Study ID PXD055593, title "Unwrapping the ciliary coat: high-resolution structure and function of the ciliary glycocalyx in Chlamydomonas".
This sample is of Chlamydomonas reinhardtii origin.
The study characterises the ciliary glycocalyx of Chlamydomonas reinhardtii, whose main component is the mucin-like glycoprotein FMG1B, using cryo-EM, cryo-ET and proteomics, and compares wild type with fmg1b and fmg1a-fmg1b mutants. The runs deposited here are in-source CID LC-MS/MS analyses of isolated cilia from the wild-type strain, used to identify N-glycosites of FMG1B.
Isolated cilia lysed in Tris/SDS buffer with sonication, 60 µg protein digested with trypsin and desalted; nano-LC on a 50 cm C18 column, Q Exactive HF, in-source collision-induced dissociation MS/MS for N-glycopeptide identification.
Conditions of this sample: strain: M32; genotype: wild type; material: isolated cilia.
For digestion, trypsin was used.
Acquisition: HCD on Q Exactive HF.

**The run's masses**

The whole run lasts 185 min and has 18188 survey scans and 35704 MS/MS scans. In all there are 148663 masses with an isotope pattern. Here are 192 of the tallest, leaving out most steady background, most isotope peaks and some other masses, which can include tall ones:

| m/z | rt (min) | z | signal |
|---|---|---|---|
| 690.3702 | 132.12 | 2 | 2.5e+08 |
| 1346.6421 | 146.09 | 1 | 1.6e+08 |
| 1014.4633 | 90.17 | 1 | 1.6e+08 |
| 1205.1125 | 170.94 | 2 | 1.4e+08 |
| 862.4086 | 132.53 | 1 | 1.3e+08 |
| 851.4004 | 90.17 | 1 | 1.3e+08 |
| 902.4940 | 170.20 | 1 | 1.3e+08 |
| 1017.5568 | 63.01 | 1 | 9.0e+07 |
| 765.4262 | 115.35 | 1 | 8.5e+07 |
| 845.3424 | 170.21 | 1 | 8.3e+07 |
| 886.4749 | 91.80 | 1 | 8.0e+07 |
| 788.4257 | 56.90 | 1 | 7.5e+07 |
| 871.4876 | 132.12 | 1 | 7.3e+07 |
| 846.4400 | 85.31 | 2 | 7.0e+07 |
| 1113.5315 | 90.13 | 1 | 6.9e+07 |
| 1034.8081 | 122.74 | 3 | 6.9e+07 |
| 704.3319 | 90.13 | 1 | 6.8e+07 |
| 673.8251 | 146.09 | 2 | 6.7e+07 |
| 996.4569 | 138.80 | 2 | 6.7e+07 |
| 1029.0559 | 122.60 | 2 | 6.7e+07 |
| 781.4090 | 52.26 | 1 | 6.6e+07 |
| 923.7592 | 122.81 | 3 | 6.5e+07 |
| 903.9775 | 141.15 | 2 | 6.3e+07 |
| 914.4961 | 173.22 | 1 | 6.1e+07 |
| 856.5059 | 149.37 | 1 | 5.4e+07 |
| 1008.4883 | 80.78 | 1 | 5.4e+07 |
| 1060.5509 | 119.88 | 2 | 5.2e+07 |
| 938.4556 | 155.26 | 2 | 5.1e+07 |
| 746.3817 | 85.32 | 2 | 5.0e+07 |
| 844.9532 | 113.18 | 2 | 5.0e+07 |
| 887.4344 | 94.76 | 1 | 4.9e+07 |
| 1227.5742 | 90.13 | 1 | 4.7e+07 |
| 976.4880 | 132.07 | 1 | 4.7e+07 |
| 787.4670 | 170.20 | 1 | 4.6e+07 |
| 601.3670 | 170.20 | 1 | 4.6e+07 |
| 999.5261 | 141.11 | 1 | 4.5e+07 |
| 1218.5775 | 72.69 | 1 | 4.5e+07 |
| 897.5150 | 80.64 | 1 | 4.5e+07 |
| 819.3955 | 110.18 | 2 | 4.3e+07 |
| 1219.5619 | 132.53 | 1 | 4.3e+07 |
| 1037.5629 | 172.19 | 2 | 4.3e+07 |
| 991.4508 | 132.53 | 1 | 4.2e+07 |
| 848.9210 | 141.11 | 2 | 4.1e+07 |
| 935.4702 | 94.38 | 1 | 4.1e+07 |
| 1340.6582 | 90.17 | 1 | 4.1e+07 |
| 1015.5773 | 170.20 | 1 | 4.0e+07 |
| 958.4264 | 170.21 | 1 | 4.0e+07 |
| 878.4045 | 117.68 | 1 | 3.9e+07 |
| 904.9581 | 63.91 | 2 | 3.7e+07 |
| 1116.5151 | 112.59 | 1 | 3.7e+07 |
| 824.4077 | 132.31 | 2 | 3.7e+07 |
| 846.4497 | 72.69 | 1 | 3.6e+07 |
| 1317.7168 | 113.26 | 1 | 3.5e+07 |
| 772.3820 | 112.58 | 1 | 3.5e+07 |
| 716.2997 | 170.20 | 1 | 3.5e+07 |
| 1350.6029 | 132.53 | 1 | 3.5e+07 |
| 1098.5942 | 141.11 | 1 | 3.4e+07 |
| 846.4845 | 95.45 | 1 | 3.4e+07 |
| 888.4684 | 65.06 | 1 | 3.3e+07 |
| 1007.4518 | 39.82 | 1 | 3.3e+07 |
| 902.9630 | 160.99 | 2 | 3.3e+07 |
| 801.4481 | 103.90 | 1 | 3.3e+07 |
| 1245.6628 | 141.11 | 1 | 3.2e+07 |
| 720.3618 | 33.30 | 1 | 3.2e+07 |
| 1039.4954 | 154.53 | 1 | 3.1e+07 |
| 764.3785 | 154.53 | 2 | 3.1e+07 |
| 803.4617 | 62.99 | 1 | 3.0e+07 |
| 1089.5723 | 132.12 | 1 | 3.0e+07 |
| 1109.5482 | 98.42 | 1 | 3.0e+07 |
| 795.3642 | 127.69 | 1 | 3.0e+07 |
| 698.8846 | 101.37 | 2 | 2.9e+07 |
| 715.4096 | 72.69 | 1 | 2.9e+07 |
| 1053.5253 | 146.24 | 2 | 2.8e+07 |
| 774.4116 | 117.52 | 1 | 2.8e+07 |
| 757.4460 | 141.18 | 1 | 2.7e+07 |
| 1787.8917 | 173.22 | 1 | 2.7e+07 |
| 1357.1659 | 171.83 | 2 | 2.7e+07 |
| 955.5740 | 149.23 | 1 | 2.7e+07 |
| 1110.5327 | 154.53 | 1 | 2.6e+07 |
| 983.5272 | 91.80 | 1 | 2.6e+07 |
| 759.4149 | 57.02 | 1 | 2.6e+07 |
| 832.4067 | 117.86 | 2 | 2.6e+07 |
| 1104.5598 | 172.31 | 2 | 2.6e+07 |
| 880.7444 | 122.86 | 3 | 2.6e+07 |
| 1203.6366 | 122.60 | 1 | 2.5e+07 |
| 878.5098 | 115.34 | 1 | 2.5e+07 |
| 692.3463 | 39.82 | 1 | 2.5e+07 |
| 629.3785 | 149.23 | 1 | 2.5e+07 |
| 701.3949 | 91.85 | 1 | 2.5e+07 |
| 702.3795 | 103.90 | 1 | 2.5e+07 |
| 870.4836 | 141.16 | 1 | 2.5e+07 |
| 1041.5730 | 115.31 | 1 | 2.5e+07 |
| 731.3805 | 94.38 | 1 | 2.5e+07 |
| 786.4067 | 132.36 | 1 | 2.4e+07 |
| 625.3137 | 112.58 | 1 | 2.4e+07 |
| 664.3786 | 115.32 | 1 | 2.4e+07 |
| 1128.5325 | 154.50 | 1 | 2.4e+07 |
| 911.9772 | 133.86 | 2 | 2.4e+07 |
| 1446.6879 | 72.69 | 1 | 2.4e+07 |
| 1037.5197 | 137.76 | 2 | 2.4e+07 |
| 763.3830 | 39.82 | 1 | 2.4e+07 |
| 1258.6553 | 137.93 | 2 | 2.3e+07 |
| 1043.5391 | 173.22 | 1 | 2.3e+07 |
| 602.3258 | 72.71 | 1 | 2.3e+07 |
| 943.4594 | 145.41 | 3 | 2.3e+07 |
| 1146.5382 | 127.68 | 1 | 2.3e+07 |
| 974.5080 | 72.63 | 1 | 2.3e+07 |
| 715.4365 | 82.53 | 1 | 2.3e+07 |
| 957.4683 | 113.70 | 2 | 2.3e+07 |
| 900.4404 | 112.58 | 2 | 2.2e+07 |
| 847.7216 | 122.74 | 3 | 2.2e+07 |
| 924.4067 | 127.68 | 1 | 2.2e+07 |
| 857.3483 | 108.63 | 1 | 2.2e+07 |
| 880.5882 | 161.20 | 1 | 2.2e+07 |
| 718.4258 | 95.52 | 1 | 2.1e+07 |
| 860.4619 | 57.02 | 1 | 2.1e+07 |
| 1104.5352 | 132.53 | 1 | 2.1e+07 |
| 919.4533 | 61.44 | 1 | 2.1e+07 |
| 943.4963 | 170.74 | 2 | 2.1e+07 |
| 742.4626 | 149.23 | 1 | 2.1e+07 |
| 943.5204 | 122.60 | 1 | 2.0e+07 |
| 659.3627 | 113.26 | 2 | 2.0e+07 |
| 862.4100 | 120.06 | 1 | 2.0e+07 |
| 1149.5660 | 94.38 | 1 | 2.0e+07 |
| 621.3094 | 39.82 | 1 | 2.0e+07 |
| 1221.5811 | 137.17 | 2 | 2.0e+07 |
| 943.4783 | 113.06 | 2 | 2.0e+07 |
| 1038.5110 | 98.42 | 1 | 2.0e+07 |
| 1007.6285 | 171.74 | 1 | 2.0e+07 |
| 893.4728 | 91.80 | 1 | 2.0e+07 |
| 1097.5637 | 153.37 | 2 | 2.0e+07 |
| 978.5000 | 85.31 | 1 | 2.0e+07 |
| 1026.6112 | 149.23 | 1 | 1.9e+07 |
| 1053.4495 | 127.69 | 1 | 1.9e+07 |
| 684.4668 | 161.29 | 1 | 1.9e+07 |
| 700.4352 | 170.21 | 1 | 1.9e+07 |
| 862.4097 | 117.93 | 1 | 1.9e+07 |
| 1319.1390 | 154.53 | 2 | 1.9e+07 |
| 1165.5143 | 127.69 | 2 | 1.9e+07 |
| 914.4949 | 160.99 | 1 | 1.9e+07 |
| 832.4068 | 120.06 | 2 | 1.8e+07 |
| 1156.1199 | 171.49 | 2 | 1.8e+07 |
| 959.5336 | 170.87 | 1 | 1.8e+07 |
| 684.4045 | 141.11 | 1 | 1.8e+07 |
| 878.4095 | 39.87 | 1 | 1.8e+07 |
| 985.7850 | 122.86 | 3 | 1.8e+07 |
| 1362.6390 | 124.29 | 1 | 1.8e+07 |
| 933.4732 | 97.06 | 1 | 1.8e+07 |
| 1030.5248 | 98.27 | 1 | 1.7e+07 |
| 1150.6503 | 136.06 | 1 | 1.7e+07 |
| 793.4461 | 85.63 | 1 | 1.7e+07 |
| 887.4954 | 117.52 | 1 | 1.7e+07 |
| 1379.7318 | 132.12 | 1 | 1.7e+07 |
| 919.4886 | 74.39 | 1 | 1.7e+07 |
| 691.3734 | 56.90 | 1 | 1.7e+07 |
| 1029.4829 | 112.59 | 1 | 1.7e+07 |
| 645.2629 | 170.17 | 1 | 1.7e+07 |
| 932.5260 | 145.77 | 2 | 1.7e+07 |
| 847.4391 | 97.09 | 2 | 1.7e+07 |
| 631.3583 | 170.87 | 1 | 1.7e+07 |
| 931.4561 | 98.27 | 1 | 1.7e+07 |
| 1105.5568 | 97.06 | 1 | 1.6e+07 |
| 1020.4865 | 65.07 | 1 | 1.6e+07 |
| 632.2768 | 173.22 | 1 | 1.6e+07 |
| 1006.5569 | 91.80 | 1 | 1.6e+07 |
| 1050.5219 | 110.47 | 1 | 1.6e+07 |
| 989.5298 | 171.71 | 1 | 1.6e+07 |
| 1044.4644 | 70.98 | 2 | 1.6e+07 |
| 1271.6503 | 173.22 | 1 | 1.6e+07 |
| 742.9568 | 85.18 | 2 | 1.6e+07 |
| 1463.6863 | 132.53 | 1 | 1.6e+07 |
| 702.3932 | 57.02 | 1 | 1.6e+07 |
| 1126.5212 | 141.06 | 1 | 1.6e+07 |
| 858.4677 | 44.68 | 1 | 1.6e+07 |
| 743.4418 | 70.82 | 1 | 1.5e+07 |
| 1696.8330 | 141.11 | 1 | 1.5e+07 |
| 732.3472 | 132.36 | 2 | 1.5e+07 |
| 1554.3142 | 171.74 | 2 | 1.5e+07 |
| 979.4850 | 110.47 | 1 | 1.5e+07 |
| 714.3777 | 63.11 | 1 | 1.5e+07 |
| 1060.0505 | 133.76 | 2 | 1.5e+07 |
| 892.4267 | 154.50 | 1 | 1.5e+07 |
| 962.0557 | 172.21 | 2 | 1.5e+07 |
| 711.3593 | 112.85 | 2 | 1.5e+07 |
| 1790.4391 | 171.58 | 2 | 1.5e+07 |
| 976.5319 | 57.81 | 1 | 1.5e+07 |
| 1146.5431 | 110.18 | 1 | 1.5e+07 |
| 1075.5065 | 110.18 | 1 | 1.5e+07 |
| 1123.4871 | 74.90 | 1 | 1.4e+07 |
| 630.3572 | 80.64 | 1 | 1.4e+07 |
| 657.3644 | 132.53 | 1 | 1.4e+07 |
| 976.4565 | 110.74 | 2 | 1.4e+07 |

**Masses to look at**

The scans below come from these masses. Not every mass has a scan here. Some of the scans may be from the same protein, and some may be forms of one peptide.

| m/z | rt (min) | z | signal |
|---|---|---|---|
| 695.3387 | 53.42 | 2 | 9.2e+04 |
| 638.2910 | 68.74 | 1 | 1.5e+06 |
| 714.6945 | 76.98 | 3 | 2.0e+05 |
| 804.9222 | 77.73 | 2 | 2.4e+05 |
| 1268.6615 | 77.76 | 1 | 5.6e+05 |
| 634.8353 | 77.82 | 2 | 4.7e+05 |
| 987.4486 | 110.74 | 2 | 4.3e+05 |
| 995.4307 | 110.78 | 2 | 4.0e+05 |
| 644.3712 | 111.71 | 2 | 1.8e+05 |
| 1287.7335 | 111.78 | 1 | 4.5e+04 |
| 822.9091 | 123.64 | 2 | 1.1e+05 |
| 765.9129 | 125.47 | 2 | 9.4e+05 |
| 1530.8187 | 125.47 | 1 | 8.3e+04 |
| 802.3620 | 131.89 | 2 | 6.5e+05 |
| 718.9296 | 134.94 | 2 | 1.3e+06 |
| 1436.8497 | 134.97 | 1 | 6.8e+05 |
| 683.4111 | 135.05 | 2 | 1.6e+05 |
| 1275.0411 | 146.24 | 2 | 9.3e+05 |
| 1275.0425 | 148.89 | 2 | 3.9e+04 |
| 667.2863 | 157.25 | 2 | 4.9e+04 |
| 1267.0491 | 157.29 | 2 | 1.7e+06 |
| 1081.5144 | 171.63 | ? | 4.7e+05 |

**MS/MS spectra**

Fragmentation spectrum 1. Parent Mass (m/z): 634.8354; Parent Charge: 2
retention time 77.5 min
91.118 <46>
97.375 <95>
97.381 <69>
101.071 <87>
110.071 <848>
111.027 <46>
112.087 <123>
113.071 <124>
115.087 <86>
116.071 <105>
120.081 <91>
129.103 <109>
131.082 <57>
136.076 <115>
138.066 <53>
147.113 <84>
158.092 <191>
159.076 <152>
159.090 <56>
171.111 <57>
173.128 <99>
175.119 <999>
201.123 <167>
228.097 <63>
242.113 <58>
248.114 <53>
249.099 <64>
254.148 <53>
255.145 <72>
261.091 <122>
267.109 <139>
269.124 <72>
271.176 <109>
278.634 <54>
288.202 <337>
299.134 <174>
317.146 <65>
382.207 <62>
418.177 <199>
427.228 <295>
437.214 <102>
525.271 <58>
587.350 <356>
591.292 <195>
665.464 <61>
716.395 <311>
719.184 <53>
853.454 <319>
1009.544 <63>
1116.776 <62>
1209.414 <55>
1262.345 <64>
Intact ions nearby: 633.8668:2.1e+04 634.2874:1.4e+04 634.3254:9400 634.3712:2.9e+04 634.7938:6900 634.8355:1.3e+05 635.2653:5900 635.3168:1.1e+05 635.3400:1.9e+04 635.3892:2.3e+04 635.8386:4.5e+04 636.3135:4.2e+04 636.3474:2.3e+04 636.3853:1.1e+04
Peptide: ASTGVHEAVELR
P(correct): 99%
Lower-ranked matches: none found
Peak identities: 110.071 imm(H); 112.087 imm(R-NH3); 131.082 a_2; 158.092 y_1-NH3; 159.076 b_2; 171.111 internal AV; 175.119 y_1; 242.113 b_3-H2O; 249.099 internal HE-H2O; 267.109 internal HE; 271.176 y_2-NH3; 288.202 y_2; 299.134 b_4-H2O; 317.146 b_4; 427.228 y_7++; 437.214 internal VHEA; 587.350 y_5; 716.395 y_6; 853.454 y_7; 1009.544 y_9

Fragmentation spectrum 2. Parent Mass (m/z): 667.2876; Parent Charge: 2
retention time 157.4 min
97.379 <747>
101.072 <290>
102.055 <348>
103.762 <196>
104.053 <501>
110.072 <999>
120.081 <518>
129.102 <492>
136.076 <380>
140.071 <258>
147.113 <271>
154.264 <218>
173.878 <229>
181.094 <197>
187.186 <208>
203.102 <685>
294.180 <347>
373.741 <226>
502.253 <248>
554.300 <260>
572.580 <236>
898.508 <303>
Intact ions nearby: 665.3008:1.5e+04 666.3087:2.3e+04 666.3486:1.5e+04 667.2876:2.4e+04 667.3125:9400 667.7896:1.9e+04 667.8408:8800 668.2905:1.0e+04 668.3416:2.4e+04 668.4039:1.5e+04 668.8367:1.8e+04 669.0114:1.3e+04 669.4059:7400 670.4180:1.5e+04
Peptide: TEDGMYDLDFK
P(correct): 60%
Lower-ranked matches: another sequence or form (40%)
Peak identities: 102.055 imm(E); 104.053 imm(M); 120.081 imm(F); 129.102 y_1-H2O; 136.076 imm(Y); 147.113 y_1; 203.102 a_2; 294.180 y_2

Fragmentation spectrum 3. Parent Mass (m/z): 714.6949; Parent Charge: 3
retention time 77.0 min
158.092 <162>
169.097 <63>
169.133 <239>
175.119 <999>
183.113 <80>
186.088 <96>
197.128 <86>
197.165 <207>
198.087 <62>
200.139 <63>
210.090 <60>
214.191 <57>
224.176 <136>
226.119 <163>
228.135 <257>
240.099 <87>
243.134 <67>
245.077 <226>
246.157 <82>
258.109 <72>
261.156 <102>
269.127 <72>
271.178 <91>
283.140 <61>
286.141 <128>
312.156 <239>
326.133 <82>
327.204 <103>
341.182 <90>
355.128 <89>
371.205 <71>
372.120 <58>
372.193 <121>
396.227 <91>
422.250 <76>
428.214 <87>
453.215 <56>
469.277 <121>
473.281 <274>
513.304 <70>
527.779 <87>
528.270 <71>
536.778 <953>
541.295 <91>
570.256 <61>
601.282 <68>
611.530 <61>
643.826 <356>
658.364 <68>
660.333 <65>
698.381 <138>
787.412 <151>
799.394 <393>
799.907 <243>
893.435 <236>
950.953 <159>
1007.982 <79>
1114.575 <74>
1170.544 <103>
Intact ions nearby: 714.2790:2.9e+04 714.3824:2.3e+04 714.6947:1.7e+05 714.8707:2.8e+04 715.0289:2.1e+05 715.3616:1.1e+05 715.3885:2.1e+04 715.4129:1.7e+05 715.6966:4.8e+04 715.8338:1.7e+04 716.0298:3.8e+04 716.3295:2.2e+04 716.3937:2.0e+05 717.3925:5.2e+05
Peptide: KLDGMPVDVDEREQANVAR
P(correct): 99%
Lower-ranked matches: none found
Peak identities: 158.092 y_1-NH3; 169.133 internal PV-CO; 175.119 y_1; 186.088 internal AN; 197.128 internal PV; 214.191 a_2; 224.176 b_2-H2O; 240.099 internal EQ-H2O; 245.077 internal DE; 246.157 y_2; 258.109 internal EQ; 286.141 internal LDG; 312.156 internal PVD; 371.205 b_7++; 396.227 b_4-H2O; 527.779 y_9-H2O++; 528.270 y_9-NH3++; 536.778 y_9++; 643.826 y_11++; 658.364 y_6; 787.412 y_7; 799.394 y_14++; 893.435 y_16++; 950.953 y_17++; 1170.544 y_10-NH3

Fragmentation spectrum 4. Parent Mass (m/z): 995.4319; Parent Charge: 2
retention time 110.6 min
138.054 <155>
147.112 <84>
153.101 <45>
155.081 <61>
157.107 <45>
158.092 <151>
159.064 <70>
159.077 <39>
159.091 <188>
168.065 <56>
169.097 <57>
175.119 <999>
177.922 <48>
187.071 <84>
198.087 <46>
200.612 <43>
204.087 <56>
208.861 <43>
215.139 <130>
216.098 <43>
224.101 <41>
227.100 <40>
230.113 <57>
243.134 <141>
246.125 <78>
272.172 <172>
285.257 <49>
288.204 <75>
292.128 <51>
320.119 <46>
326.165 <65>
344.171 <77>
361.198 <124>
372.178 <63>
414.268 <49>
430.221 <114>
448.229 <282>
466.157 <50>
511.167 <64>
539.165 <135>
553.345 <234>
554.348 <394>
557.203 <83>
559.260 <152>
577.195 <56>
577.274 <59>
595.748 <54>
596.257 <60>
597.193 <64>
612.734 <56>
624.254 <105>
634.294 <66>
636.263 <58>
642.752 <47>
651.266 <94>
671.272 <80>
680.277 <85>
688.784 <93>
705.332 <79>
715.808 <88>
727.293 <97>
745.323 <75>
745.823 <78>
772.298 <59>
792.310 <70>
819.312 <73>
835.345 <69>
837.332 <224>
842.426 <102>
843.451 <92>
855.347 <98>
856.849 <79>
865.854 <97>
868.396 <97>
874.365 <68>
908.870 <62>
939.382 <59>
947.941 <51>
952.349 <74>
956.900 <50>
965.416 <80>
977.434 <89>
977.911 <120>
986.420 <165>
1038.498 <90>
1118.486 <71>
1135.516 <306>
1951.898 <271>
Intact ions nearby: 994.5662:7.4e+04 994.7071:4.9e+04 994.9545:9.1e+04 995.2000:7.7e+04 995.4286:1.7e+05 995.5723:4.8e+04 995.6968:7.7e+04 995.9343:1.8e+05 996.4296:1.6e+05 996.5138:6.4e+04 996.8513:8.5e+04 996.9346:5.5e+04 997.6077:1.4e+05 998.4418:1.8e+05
Peptide: no reliable match

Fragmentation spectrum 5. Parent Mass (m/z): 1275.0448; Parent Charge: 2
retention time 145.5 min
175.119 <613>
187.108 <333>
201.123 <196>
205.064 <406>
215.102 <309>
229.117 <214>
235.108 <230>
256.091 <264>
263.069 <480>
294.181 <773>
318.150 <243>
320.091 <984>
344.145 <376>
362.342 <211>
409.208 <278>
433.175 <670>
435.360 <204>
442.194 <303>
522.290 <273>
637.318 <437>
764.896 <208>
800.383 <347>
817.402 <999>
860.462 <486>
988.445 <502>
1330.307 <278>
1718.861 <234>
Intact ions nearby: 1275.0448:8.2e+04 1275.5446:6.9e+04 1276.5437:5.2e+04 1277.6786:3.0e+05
Peptide: IGM[Oxidation]DVASSEFYTEDGMYDLDFK
P(correct): 90%
Lower-ranked matches: none found
Peak identities: 294.181 y_2; 318.150 b_3; 320.091 internal GM[Oxidation]D; 344.145 internal DLD; 409.208 y_3; 433.175 b_4; 522.290 y_4; 637.318 y_5; 800.383 y_6; 988.445 y_8

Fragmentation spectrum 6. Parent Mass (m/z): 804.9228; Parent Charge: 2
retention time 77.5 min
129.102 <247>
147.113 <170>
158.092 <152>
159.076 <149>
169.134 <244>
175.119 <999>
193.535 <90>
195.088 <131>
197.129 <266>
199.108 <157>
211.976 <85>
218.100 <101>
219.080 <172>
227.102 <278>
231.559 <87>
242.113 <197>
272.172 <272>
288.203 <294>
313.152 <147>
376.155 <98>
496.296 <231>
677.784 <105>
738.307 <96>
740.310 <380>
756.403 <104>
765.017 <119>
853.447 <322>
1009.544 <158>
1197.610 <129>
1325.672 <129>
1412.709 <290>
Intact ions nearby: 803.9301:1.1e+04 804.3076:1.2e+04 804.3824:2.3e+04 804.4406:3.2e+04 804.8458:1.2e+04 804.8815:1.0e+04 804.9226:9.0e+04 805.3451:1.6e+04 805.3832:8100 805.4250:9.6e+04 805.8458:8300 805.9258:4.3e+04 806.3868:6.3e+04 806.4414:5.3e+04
Relative to scan 1, the neutral mass is about 340.17 Da heavier. Shared peaks include scan 1's y_1, y_2, y_7 and y_9.
Peptide: VPSGASTGVHEAVELR
P(correct): 90%
Lower-ranked matches: none found
Peak identities: 158.092 y_1-NH3; 159.076 internal AS; 169.134 a_2; 175.119 y_1; 197.129 b_2; 242.113 internal PSG; 288.203 y_2; 313.152 internal PSGA; 853.447 y_7; 1009.544 y_9; 1197.610 y_11; 1325.672 y_13; 1412.709 y_14

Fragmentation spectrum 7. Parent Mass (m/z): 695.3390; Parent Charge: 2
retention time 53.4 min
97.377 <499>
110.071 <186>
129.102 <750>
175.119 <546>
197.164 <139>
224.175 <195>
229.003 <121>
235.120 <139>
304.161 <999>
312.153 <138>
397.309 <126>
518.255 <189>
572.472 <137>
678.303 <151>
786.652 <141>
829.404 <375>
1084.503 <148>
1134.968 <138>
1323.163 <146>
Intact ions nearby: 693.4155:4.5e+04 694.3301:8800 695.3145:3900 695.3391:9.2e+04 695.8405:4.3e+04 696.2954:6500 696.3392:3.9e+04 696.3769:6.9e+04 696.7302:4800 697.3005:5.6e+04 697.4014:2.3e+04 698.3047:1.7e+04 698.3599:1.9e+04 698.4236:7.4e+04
Peptide: KLDGM[Oxidation]PVDVDER
P(correct): 90%
Lower-ranked matches: none found
Peak identities: 175.119 y_1; 224.175 b_2-H2O; 304.161 y_2; 312.153 internal PVD; 518.255 y_4; 829.404 y_7

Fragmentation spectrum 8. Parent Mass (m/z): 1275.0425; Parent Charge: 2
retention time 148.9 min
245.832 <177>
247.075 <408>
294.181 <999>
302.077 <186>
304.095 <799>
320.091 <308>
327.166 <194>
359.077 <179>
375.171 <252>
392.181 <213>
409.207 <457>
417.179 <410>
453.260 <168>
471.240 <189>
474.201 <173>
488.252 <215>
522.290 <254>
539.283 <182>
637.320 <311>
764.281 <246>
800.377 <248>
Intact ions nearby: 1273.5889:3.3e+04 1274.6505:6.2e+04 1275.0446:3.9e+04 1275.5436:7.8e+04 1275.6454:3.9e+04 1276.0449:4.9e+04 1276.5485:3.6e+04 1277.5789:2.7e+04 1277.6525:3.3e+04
The same precursor as scan 5, but 3 min later. A modification may sit on another residue here, which would move the fragments between the two sites. Recurring here: scan 5's y_2, y_3, y_4, y_5 and y_6.
Peptide: IGMDVASSEFYTEDGM[Oxidation]YDLDFK
P(correct): 80%
Lower-ranked matches: IGM[Oxidation]DVASSEFYTEDGMYDLDFK (5%)
Peak identities (first sequence): 247.075 internal MD; 294.181 y_2; 304.095 internal GMD; 320.091 internal DGM[Oxidation]; 392.181 y_3-NH3; 409.207 y_3; 417.179 b_4; 522.290 y_4; 637.320 y_5; 800.377 y_6

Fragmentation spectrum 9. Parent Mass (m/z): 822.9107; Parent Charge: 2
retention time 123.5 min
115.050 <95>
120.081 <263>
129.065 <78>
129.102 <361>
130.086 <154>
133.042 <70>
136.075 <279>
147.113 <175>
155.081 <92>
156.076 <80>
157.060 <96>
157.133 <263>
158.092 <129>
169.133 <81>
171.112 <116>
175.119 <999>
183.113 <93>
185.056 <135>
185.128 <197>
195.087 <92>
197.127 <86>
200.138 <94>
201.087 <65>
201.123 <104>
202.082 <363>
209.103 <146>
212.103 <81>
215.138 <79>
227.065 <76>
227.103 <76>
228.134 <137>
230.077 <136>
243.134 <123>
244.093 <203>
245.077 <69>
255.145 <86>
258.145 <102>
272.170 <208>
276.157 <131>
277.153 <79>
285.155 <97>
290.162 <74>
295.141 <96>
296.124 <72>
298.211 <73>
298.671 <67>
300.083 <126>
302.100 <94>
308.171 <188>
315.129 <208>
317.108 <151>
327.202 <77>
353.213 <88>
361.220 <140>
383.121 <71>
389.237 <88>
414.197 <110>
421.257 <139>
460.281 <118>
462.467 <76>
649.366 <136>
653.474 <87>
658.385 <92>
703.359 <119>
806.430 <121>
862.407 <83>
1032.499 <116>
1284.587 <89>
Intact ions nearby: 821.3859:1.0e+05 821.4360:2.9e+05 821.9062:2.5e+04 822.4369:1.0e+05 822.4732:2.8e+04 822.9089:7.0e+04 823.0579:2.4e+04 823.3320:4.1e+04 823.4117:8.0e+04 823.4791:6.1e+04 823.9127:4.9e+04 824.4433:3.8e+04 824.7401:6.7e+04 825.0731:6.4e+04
Peptide: SNDEGLNLVNEAIEK
P(correct): 99%
Lower-ranked matches: none found
Peak identities: 129.102 y_1-H2O; 130.086 y_1-NH3; 147.113 y_1; 185.056 b_2-NH3; 202.082 b_2; 258.145 y_2-H2O; 276.157 y_2; 300.083 b_3-NH3; 317.108 b_3; 389.237 y_3; 460.281 y_4; 703.359 y_6

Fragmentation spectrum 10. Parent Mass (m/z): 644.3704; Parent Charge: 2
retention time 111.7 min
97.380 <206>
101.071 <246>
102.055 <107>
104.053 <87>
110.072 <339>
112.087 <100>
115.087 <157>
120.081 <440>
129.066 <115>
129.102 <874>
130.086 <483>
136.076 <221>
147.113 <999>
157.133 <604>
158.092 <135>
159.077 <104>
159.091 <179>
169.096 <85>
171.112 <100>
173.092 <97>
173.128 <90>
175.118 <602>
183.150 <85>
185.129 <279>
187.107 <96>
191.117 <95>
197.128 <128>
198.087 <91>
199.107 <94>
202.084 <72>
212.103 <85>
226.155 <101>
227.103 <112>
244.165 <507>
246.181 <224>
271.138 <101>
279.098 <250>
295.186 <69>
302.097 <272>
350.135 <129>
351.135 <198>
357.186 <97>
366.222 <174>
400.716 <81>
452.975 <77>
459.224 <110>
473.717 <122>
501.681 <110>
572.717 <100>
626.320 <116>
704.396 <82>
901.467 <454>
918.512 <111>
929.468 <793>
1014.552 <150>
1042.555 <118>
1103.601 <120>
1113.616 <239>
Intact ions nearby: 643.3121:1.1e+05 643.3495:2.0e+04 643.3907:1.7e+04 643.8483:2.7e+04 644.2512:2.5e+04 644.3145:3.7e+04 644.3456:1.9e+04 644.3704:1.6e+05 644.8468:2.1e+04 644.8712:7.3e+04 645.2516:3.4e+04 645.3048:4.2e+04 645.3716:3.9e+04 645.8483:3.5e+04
Peptide: ALGQLTPPEIVK and a sodium ion in place of a proton (+21.982 Da), position not fixed by the fragments
P(correct): 90%
Lower-ranked matches: none found
Peak identities: 101.071 imm(Q); 129.102 y_1-H2O; 130.086 y_1-NH3; 147.113 y_1; 157.133 a_2; 185.129 b_2; 246.181 y_2; 459.224 internal PPE[Cation:Na]I; 704.396 y_6; 929.468 b_9; 1014.552 a_10; 1042.555 b_10; 1103.601 y_10

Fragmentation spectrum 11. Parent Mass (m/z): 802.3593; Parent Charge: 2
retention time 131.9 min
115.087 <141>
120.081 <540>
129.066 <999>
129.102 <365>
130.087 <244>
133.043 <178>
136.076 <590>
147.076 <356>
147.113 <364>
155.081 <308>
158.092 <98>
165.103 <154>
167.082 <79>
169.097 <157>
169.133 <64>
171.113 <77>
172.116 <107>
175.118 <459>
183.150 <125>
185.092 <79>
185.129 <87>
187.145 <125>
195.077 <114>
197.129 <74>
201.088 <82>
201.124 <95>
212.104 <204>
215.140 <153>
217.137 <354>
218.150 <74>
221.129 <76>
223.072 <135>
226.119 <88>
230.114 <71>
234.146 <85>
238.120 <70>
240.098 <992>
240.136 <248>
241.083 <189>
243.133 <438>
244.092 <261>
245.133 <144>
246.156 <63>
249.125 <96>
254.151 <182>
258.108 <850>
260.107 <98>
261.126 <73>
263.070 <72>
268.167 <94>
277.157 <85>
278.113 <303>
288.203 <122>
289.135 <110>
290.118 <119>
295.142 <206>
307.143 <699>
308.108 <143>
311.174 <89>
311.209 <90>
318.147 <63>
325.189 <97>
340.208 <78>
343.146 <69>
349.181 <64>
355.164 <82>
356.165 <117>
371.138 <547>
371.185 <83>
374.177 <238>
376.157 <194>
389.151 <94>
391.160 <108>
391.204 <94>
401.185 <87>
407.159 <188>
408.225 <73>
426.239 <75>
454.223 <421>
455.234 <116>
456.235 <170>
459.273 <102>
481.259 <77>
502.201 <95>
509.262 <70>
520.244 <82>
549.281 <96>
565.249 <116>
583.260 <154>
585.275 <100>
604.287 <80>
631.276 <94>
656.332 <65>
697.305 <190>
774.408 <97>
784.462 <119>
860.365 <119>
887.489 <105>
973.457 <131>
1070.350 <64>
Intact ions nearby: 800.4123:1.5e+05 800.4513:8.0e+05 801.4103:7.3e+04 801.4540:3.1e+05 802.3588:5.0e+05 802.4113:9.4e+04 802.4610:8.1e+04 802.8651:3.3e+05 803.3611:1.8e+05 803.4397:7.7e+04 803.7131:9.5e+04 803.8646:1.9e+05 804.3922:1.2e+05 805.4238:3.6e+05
Peptide: EQMLELYNEFC[Carbamidomethyl]K
P(correct): 99%
Lower-ranked matches: none found
Peak identities: 120.081 imm(F); 129.102 y_1-H2O; 130.087 y_1-NH3; 133.043 imm(C(cam)); 136.076 imm(Y); 147.113 y_1; 230.114 a_2; 240.098 b_2-H2O; 241.083 b_2-NH3; 258.108 b_2; 289.135 y_2-H2O; 290.118 y_2-NH3; 307.143 y_2; 356.165 internal MLE-H2O; 371.138 b_3-H2O; 374.177 internal MLE; 389.151 b_3; 391.160 internal NEF; 407.159 internal YNE; 454.223 y_3; 520.244 internal ELYN; 565.249 y_4-H2O; 583.260 y_4; 631.276 b_5; 697.305 y_5; 860.365 y_6; 973.457 y_7

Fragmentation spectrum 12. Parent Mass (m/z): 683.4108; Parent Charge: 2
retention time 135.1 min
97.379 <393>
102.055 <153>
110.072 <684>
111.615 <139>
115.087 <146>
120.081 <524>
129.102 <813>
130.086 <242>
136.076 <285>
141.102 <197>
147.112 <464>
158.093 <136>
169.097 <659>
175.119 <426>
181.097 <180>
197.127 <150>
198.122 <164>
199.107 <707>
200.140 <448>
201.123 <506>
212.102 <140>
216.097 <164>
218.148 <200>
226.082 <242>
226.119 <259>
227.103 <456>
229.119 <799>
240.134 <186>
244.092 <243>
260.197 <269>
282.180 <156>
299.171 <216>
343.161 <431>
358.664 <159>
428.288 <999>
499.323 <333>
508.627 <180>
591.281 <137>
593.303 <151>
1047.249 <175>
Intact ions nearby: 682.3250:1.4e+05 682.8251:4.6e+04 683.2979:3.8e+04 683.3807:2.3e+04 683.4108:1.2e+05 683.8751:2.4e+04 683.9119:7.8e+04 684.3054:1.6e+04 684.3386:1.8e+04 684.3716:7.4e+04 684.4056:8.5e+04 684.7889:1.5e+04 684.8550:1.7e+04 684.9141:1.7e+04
Peptide: VENINAIIAPALK
P(correct): 99%
Lower-ranked matches: none found
Peak identities: 102.055 imm(E); 129.102 y_1-H2O; 130.086 y_1-NH3; 147.112 y_1; 201.123 a_2; 229.119 b_2; 240.134 internal APA; 260.197 y_2; 282.180 internal IAP; 299.171 internal INA; 343.161 b_3; 428.288 y_4; 499.323 y_5

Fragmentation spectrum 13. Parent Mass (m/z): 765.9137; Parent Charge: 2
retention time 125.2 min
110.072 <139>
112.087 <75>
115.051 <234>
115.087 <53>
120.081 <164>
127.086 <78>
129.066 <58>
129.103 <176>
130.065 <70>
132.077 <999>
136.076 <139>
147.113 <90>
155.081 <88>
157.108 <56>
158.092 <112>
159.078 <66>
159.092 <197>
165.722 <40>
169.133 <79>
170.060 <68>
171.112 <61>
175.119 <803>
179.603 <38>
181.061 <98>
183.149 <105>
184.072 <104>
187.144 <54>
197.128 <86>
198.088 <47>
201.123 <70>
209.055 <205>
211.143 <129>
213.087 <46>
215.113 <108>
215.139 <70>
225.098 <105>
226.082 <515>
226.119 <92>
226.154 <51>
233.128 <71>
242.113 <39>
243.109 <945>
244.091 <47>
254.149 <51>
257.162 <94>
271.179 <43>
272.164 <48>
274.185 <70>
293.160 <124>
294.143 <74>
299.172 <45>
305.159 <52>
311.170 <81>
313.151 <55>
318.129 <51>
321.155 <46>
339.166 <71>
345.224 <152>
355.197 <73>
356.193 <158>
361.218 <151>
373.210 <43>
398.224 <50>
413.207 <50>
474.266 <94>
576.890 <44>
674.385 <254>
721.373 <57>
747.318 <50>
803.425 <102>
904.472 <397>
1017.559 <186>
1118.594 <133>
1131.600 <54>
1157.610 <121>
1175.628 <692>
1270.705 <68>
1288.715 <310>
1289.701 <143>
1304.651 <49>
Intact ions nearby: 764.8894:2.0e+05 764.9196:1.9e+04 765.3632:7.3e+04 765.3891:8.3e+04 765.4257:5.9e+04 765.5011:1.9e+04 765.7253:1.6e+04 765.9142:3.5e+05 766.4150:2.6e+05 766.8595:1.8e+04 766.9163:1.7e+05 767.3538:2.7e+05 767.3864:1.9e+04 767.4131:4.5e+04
Peptide: NQIGTITESIEAVR
P(correct): 99%
Lower-ranked matches: none found
Peak identities: 112.087 imm(R-NH3); 157.108 y_1-H2O; 158.092 y_1-NH3; 159.078 internal GT; 171.112 internal IG; 175.119 y_1; 187.144 internal TI-CO; 197.128 internal TI-H2O; 201.123 internal SI; 215.113 a_2; 215.139 internal TI; 225.098 b_2-H2O; 226.082 b_2-NH3; 243.109 b_2; 257.162 y_2-NH3; 274.185 y_2; 299.172 internal QIG; 318.129 internal TES; 339.166 b_3-NH3; 345.224 y_3; 356.193 b_3; 373.210 internal GTIT; 474.266 y_4; 674.385 y_6; 803.425 y_7; 904.472 y_8; 1017.559 y_9; 1118.594 y_10; 1157.610 y_11-H2O; 1175.628 y_11; 1270.705 y_12-H2O; 1288.715 y_12

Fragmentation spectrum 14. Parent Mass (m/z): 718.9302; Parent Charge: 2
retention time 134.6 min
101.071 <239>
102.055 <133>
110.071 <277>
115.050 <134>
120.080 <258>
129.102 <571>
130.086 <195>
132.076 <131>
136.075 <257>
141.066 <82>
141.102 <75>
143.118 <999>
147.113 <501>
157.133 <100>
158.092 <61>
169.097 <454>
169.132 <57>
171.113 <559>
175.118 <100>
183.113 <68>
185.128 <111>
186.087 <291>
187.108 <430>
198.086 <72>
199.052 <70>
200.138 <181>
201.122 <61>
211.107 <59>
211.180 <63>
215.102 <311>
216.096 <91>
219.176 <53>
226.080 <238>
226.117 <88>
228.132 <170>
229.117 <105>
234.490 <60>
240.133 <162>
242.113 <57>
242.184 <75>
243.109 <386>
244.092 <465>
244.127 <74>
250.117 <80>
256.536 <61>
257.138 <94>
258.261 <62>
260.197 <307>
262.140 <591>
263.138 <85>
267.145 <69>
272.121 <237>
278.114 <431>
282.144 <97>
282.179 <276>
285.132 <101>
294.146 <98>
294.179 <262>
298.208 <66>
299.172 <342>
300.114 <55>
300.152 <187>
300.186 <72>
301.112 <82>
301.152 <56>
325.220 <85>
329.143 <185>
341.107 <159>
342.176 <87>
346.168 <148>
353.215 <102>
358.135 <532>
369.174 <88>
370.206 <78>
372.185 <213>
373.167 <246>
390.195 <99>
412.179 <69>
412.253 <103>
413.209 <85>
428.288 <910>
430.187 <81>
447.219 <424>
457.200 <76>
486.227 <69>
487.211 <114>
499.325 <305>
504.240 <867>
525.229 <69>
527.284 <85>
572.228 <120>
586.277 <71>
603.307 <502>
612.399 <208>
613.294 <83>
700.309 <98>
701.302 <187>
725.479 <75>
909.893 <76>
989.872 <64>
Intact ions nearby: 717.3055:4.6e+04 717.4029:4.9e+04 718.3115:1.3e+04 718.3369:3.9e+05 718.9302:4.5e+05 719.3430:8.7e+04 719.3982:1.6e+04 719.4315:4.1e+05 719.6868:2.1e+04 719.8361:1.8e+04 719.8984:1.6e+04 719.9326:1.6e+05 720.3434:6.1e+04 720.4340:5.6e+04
Relative to scan 12, this peptide measures about 71.04 Da heavier. The peaks in common include scan 12's y_1, y_2, y_4 and y_5. Shifted by that mass: that scan's b_2 to 300.152 (b_3 here).
Peptide: AVENINAIIAPALK
P(correct): 99%
Lower-ranked matches: none found
Peak identities: 102.055 imm(E); 129.102 y_1-H2O; 130.086 y_1-NH3; 143.118 a_2; 147.113 y_1; 171.113 b_2; 240.133 internal APA; 242.184 y_2-H2O; 260.197 y_2; 282.144 b_3-H2O; 282.179 internal IAP; 299.172 internal INA; 300.152 b_3; 342.176 internal NIN; 353.215 internal IAPA; 412.253 internal INAI; 428.288 y_4; 499.325 y_5; 527.284 b_5; 612.399 y_6; 725.479 y_7

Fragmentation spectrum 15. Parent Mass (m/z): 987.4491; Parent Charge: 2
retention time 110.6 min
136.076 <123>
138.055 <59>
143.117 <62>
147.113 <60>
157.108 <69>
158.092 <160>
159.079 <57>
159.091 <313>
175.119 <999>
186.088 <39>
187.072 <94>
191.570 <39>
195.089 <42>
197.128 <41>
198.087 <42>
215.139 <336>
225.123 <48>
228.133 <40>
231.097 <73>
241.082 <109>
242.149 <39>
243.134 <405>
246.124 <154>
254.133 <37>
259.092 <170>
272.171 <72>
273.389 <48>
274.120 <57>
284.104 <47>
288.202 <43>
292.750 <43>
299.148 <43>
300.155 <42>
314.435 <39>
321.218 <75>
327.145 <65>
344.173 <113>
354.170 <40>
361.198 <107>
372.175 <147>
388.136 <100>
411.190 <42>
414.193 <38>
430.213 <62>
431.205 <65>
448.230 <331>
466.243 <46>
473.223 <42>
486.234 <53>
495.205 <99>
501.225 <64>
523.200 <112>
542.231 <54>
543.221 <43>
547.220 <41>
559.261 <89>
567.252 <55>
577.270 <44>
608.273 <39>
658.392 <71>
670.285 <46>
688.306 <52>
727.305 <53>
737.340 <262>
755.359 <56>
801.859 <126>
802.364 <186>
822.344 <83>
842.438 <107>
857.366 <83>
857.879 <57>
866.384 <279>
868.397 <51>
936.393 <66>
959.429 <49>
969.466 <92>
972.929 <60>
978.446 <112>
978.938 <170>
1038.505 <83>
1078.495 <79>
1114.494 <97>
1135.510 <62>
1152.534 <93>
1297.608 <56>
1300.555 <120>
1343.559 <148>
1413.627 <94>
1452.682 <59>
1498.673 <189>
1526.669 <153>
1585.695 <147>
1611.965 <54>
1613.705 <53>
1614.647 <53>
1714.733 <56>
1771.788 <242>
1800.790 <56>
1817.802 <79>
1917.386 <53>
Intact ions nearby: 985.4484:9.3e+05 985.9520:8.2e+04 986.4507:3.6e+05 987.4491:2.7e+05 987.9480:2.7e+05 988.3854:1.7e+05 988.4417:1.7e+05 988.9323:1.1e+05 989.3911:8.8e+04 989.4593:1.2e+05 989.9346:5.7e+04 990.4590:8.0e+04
Peptide: IEEELGENAVYAGESWR with a sodium ion in place of a proton (+21.982 Da) (unlocalised)
P(correct): 90%
Lower-ranked matches: none found
Peak identities: 136.076 imm(Y); 157.108 y_1-H2O; 158.092 y_1-NH3; 159.091 imm(W); 175.119 y_1; 186.088 internal NA; 187.072 internal GE; 215.139 a_2; 225.123 b_2-H2O; 231.097 internal EE-CO; 241.082 internal EE-H2O; 243.134 b_2; 246.124 internal SW-CO; 259.092 internal EE; 274.120 internal SW; 300.155 internal LGE; 344.173 y_2-NH3; 354.170 b_3-H2O; 361.198 y_2; 372.175 b_3; 430.213 y_3-H2O; 431.205 y_3-NH3; 448.230 y_3; 495.205 a_4; 523.200 b_4; 559.261 y_4-H2O; 577.270 y_4; 688.306 y_6-NH3; 801.859 y_14++; 802.364 y_14++ isotope; 822.344 b_7; 857.366 y_15-H2O++; 857.879 y_15-NH3++; 866.384 y_15++; 868.397 y_7; 936.393 b_8; 978.446 parent-H2O++; 978.938 parent-NH3++; 1038.505 y_9; 1135.510 y_10-NH3; 1152.534 y_10; 1498.673 a_14; 1526.669 b_14; 1585.695 y_14-NH3; 1613.705 b_15; 1714.733 y_15-NH3

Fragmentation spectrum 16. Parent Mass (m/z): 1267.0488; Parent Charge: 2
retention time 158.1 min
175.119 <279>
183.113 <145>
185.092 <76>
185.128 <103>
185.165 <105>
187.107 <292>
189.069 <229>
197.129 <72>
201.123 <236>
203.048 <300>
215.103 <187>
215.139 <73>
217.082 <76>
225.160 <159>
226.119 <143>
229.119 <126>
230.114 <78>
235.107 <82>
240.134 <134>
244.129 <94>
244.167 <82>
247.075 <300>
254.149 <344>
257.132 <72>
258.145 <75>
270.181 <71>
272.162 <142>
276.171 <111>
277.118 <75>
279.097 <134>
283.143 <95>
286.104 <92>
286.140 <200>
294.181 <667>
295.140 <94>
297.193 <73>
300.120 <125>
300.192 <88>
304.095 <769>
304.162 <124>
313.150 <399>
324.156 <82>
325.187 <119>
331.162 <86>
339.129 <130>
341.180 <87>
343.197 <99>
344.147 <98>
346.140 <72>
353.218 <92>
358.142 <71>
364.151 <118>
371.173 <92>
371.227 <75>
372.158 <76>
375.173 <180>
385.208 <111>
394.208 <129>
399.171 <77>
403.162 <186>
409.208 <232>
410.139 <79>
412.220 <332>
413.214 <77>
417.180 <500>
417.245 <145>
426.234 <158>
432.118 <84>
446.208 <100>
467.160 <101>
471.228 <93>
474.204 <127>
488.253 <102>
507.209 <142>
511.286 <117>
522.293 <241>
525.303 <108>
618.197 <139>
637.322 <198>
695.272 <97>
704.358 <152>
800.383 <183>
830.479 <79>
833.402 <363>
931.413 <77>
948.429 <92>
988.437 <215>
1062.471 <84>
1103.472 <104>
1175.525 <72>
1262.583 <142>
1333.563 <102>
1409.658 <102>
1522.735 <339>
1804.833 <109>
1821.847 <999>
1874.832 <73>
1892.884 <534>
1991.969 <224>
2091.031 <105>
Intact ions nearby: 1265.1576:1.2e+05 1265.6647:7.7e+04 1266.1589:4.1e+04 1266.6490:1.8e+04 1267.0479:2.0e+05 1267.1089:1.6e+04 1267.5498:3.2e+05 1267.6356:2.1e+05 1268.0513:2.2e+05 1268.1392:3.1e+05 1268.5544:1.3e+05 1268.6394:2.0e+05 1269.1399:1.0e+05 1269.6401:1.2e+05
Compared with scan 5, the neutral mass is about 15.99 Da lighter. Recurring here: that scan's y_2, y_3, y_4, y_5, y_6 and y_8. Moved by the same mass: that scan's b_4 to 417.180.
Peptide: IGMDVASSEFYTEDGMYDLDFK
P(correct): 90%
Lower-ranked matches: none found
Peak identities: 276.171 y_2-H2O; 294.181 y_2; 399.171 b_4-H2O; 409.208 y_3; 417.180 b_4; 522.293 y_4; 637.322 y_5; 800.383 y_6; 988.437 y_8; 1103.472 y_9; 1333.563 y_11
Apparently also in the isolation window: ISAATVVAPSDLFSLNDETGELER [z=2] - 175.119 y_1; 201.123 b_2; 272.162 b_3; 304.162 y_2; 343.197 b_4; 417.245 y_3; 704.358 y_6; 833.402 y_7; 948.429 y_8; 1062.471 y_9; 1262.583 y_11; 1409.658 y_12; 1522.735 y_13; 1821.847 y_16; 1892.884 y_17; 1991.969 y_18; 2091.031 y_19

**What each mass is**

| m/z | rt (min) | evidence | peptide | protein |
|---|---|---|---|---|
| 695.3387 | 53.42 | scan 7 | KLDGM[Oxidation]PVDVDER | LC1 |
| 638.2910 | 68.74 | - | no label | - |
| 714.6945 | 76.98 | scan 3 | KLDGMPVDVDEREQANVAR | LC1 |
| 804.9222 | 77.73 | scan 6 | VPSGASTGVHEAVELR | phosphopyruvate hydratase (A8JH98) |
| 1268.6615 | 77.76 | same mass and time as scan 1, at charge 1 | ASTGVHEAVELR | phosphopyruvate hydratase (A8JH98) |
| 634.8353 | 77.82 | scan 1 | ASTGVHEAVELR | phosphopyruvate hydratase (A8JH98) |
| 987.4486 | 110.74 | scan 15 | IEEELGENAVYAGESWR with a sodium ion in place of a proton (+21.982 Da) (unlocalised) | phosphopyruvate hydratase (A8JH98) |
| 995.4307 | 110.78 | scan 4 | no label | - |
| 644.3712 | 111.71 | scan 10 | ALGQLTPPEIVK plus a sodium ion in place of a proton (+21.982 Da), site not determined | phosphopyruvate hydratase (A8JH98) |
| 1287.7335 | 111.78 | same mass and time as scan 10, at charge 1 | ALGQLTPPEIVK with a sodium ion in place of a proton (+21.982 Da) (unlocalised) | phosphopyruvate hydratase (A8JH98) |
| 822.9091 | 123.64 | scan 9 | SNDEGLNLVNEAIEK | phosphopyruvate hydratase (A8JH98) |
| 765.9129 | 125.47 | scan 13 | NQIGTITESIEAVR | phosphopyruvate hydratase (A8JH98) |
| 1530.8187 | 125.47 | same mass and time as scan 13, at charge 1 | NQIGTITESIEAVR | phosphopyruvate hydratase (A8JH98) |
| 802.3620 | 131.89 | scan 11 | EQMLELYNEFC[Carbamidomethyl]K | phosphopyruvate hydratase (A8JH98) |
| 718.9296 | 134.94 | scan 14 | AVENINAIIAPALK | phosphopyruvate hydratase (A8JH98) |
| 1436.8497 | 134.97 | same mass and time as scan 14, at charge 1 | AVENINAIIAPALK | phosphopyruvate hydratase (A8JH98) |
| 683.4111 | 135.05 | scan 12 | VENINAIIAPALK | phosphopyruvate hydratase (A8JH98) |
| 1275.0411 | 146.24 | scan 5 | IGM[Oxidation]DVASSEFYTEDGMYDLDFK | phosphopyruvate hydratase (A8JH98) |
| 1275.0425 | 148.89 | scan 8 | IGMDVASSEFYTEDGM[Oxidation]YDLDFK (site uncertain) | phosphopyruvate hydratase (A8JH98) |
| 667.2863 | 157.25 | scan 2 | TEDGMYDLDFK (uncertain) | phosphopyruvate hydratase (A8JH98), if the peptide is right |
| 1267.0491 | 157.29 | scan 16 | IGMDVASSEFYTEDGMYDLDFK | phosphopyruvate hydratase (A8JH98) |
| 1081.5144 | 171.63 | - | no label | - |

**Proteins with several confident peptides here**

- Scans 1, 5, 6, 8, 9, 10, 11, 12, 13, 14, 15 and 16: 10 peptides of phosphopyruvate hydratase (CHLRE_12g513200v5, A8JH98). These scans cover residues 38-49, 79-94, 109-122, 261-275, 284-305, 318-329, 389-402 and 457-473 of its 477 residues. Scan 2 may belong here too.
- Scans 3 and 7: 2 peptides of Dynein axonemal light chain 1 (LC1, Q9XHH2). These scans cover residues 178-196 of its 198 residues.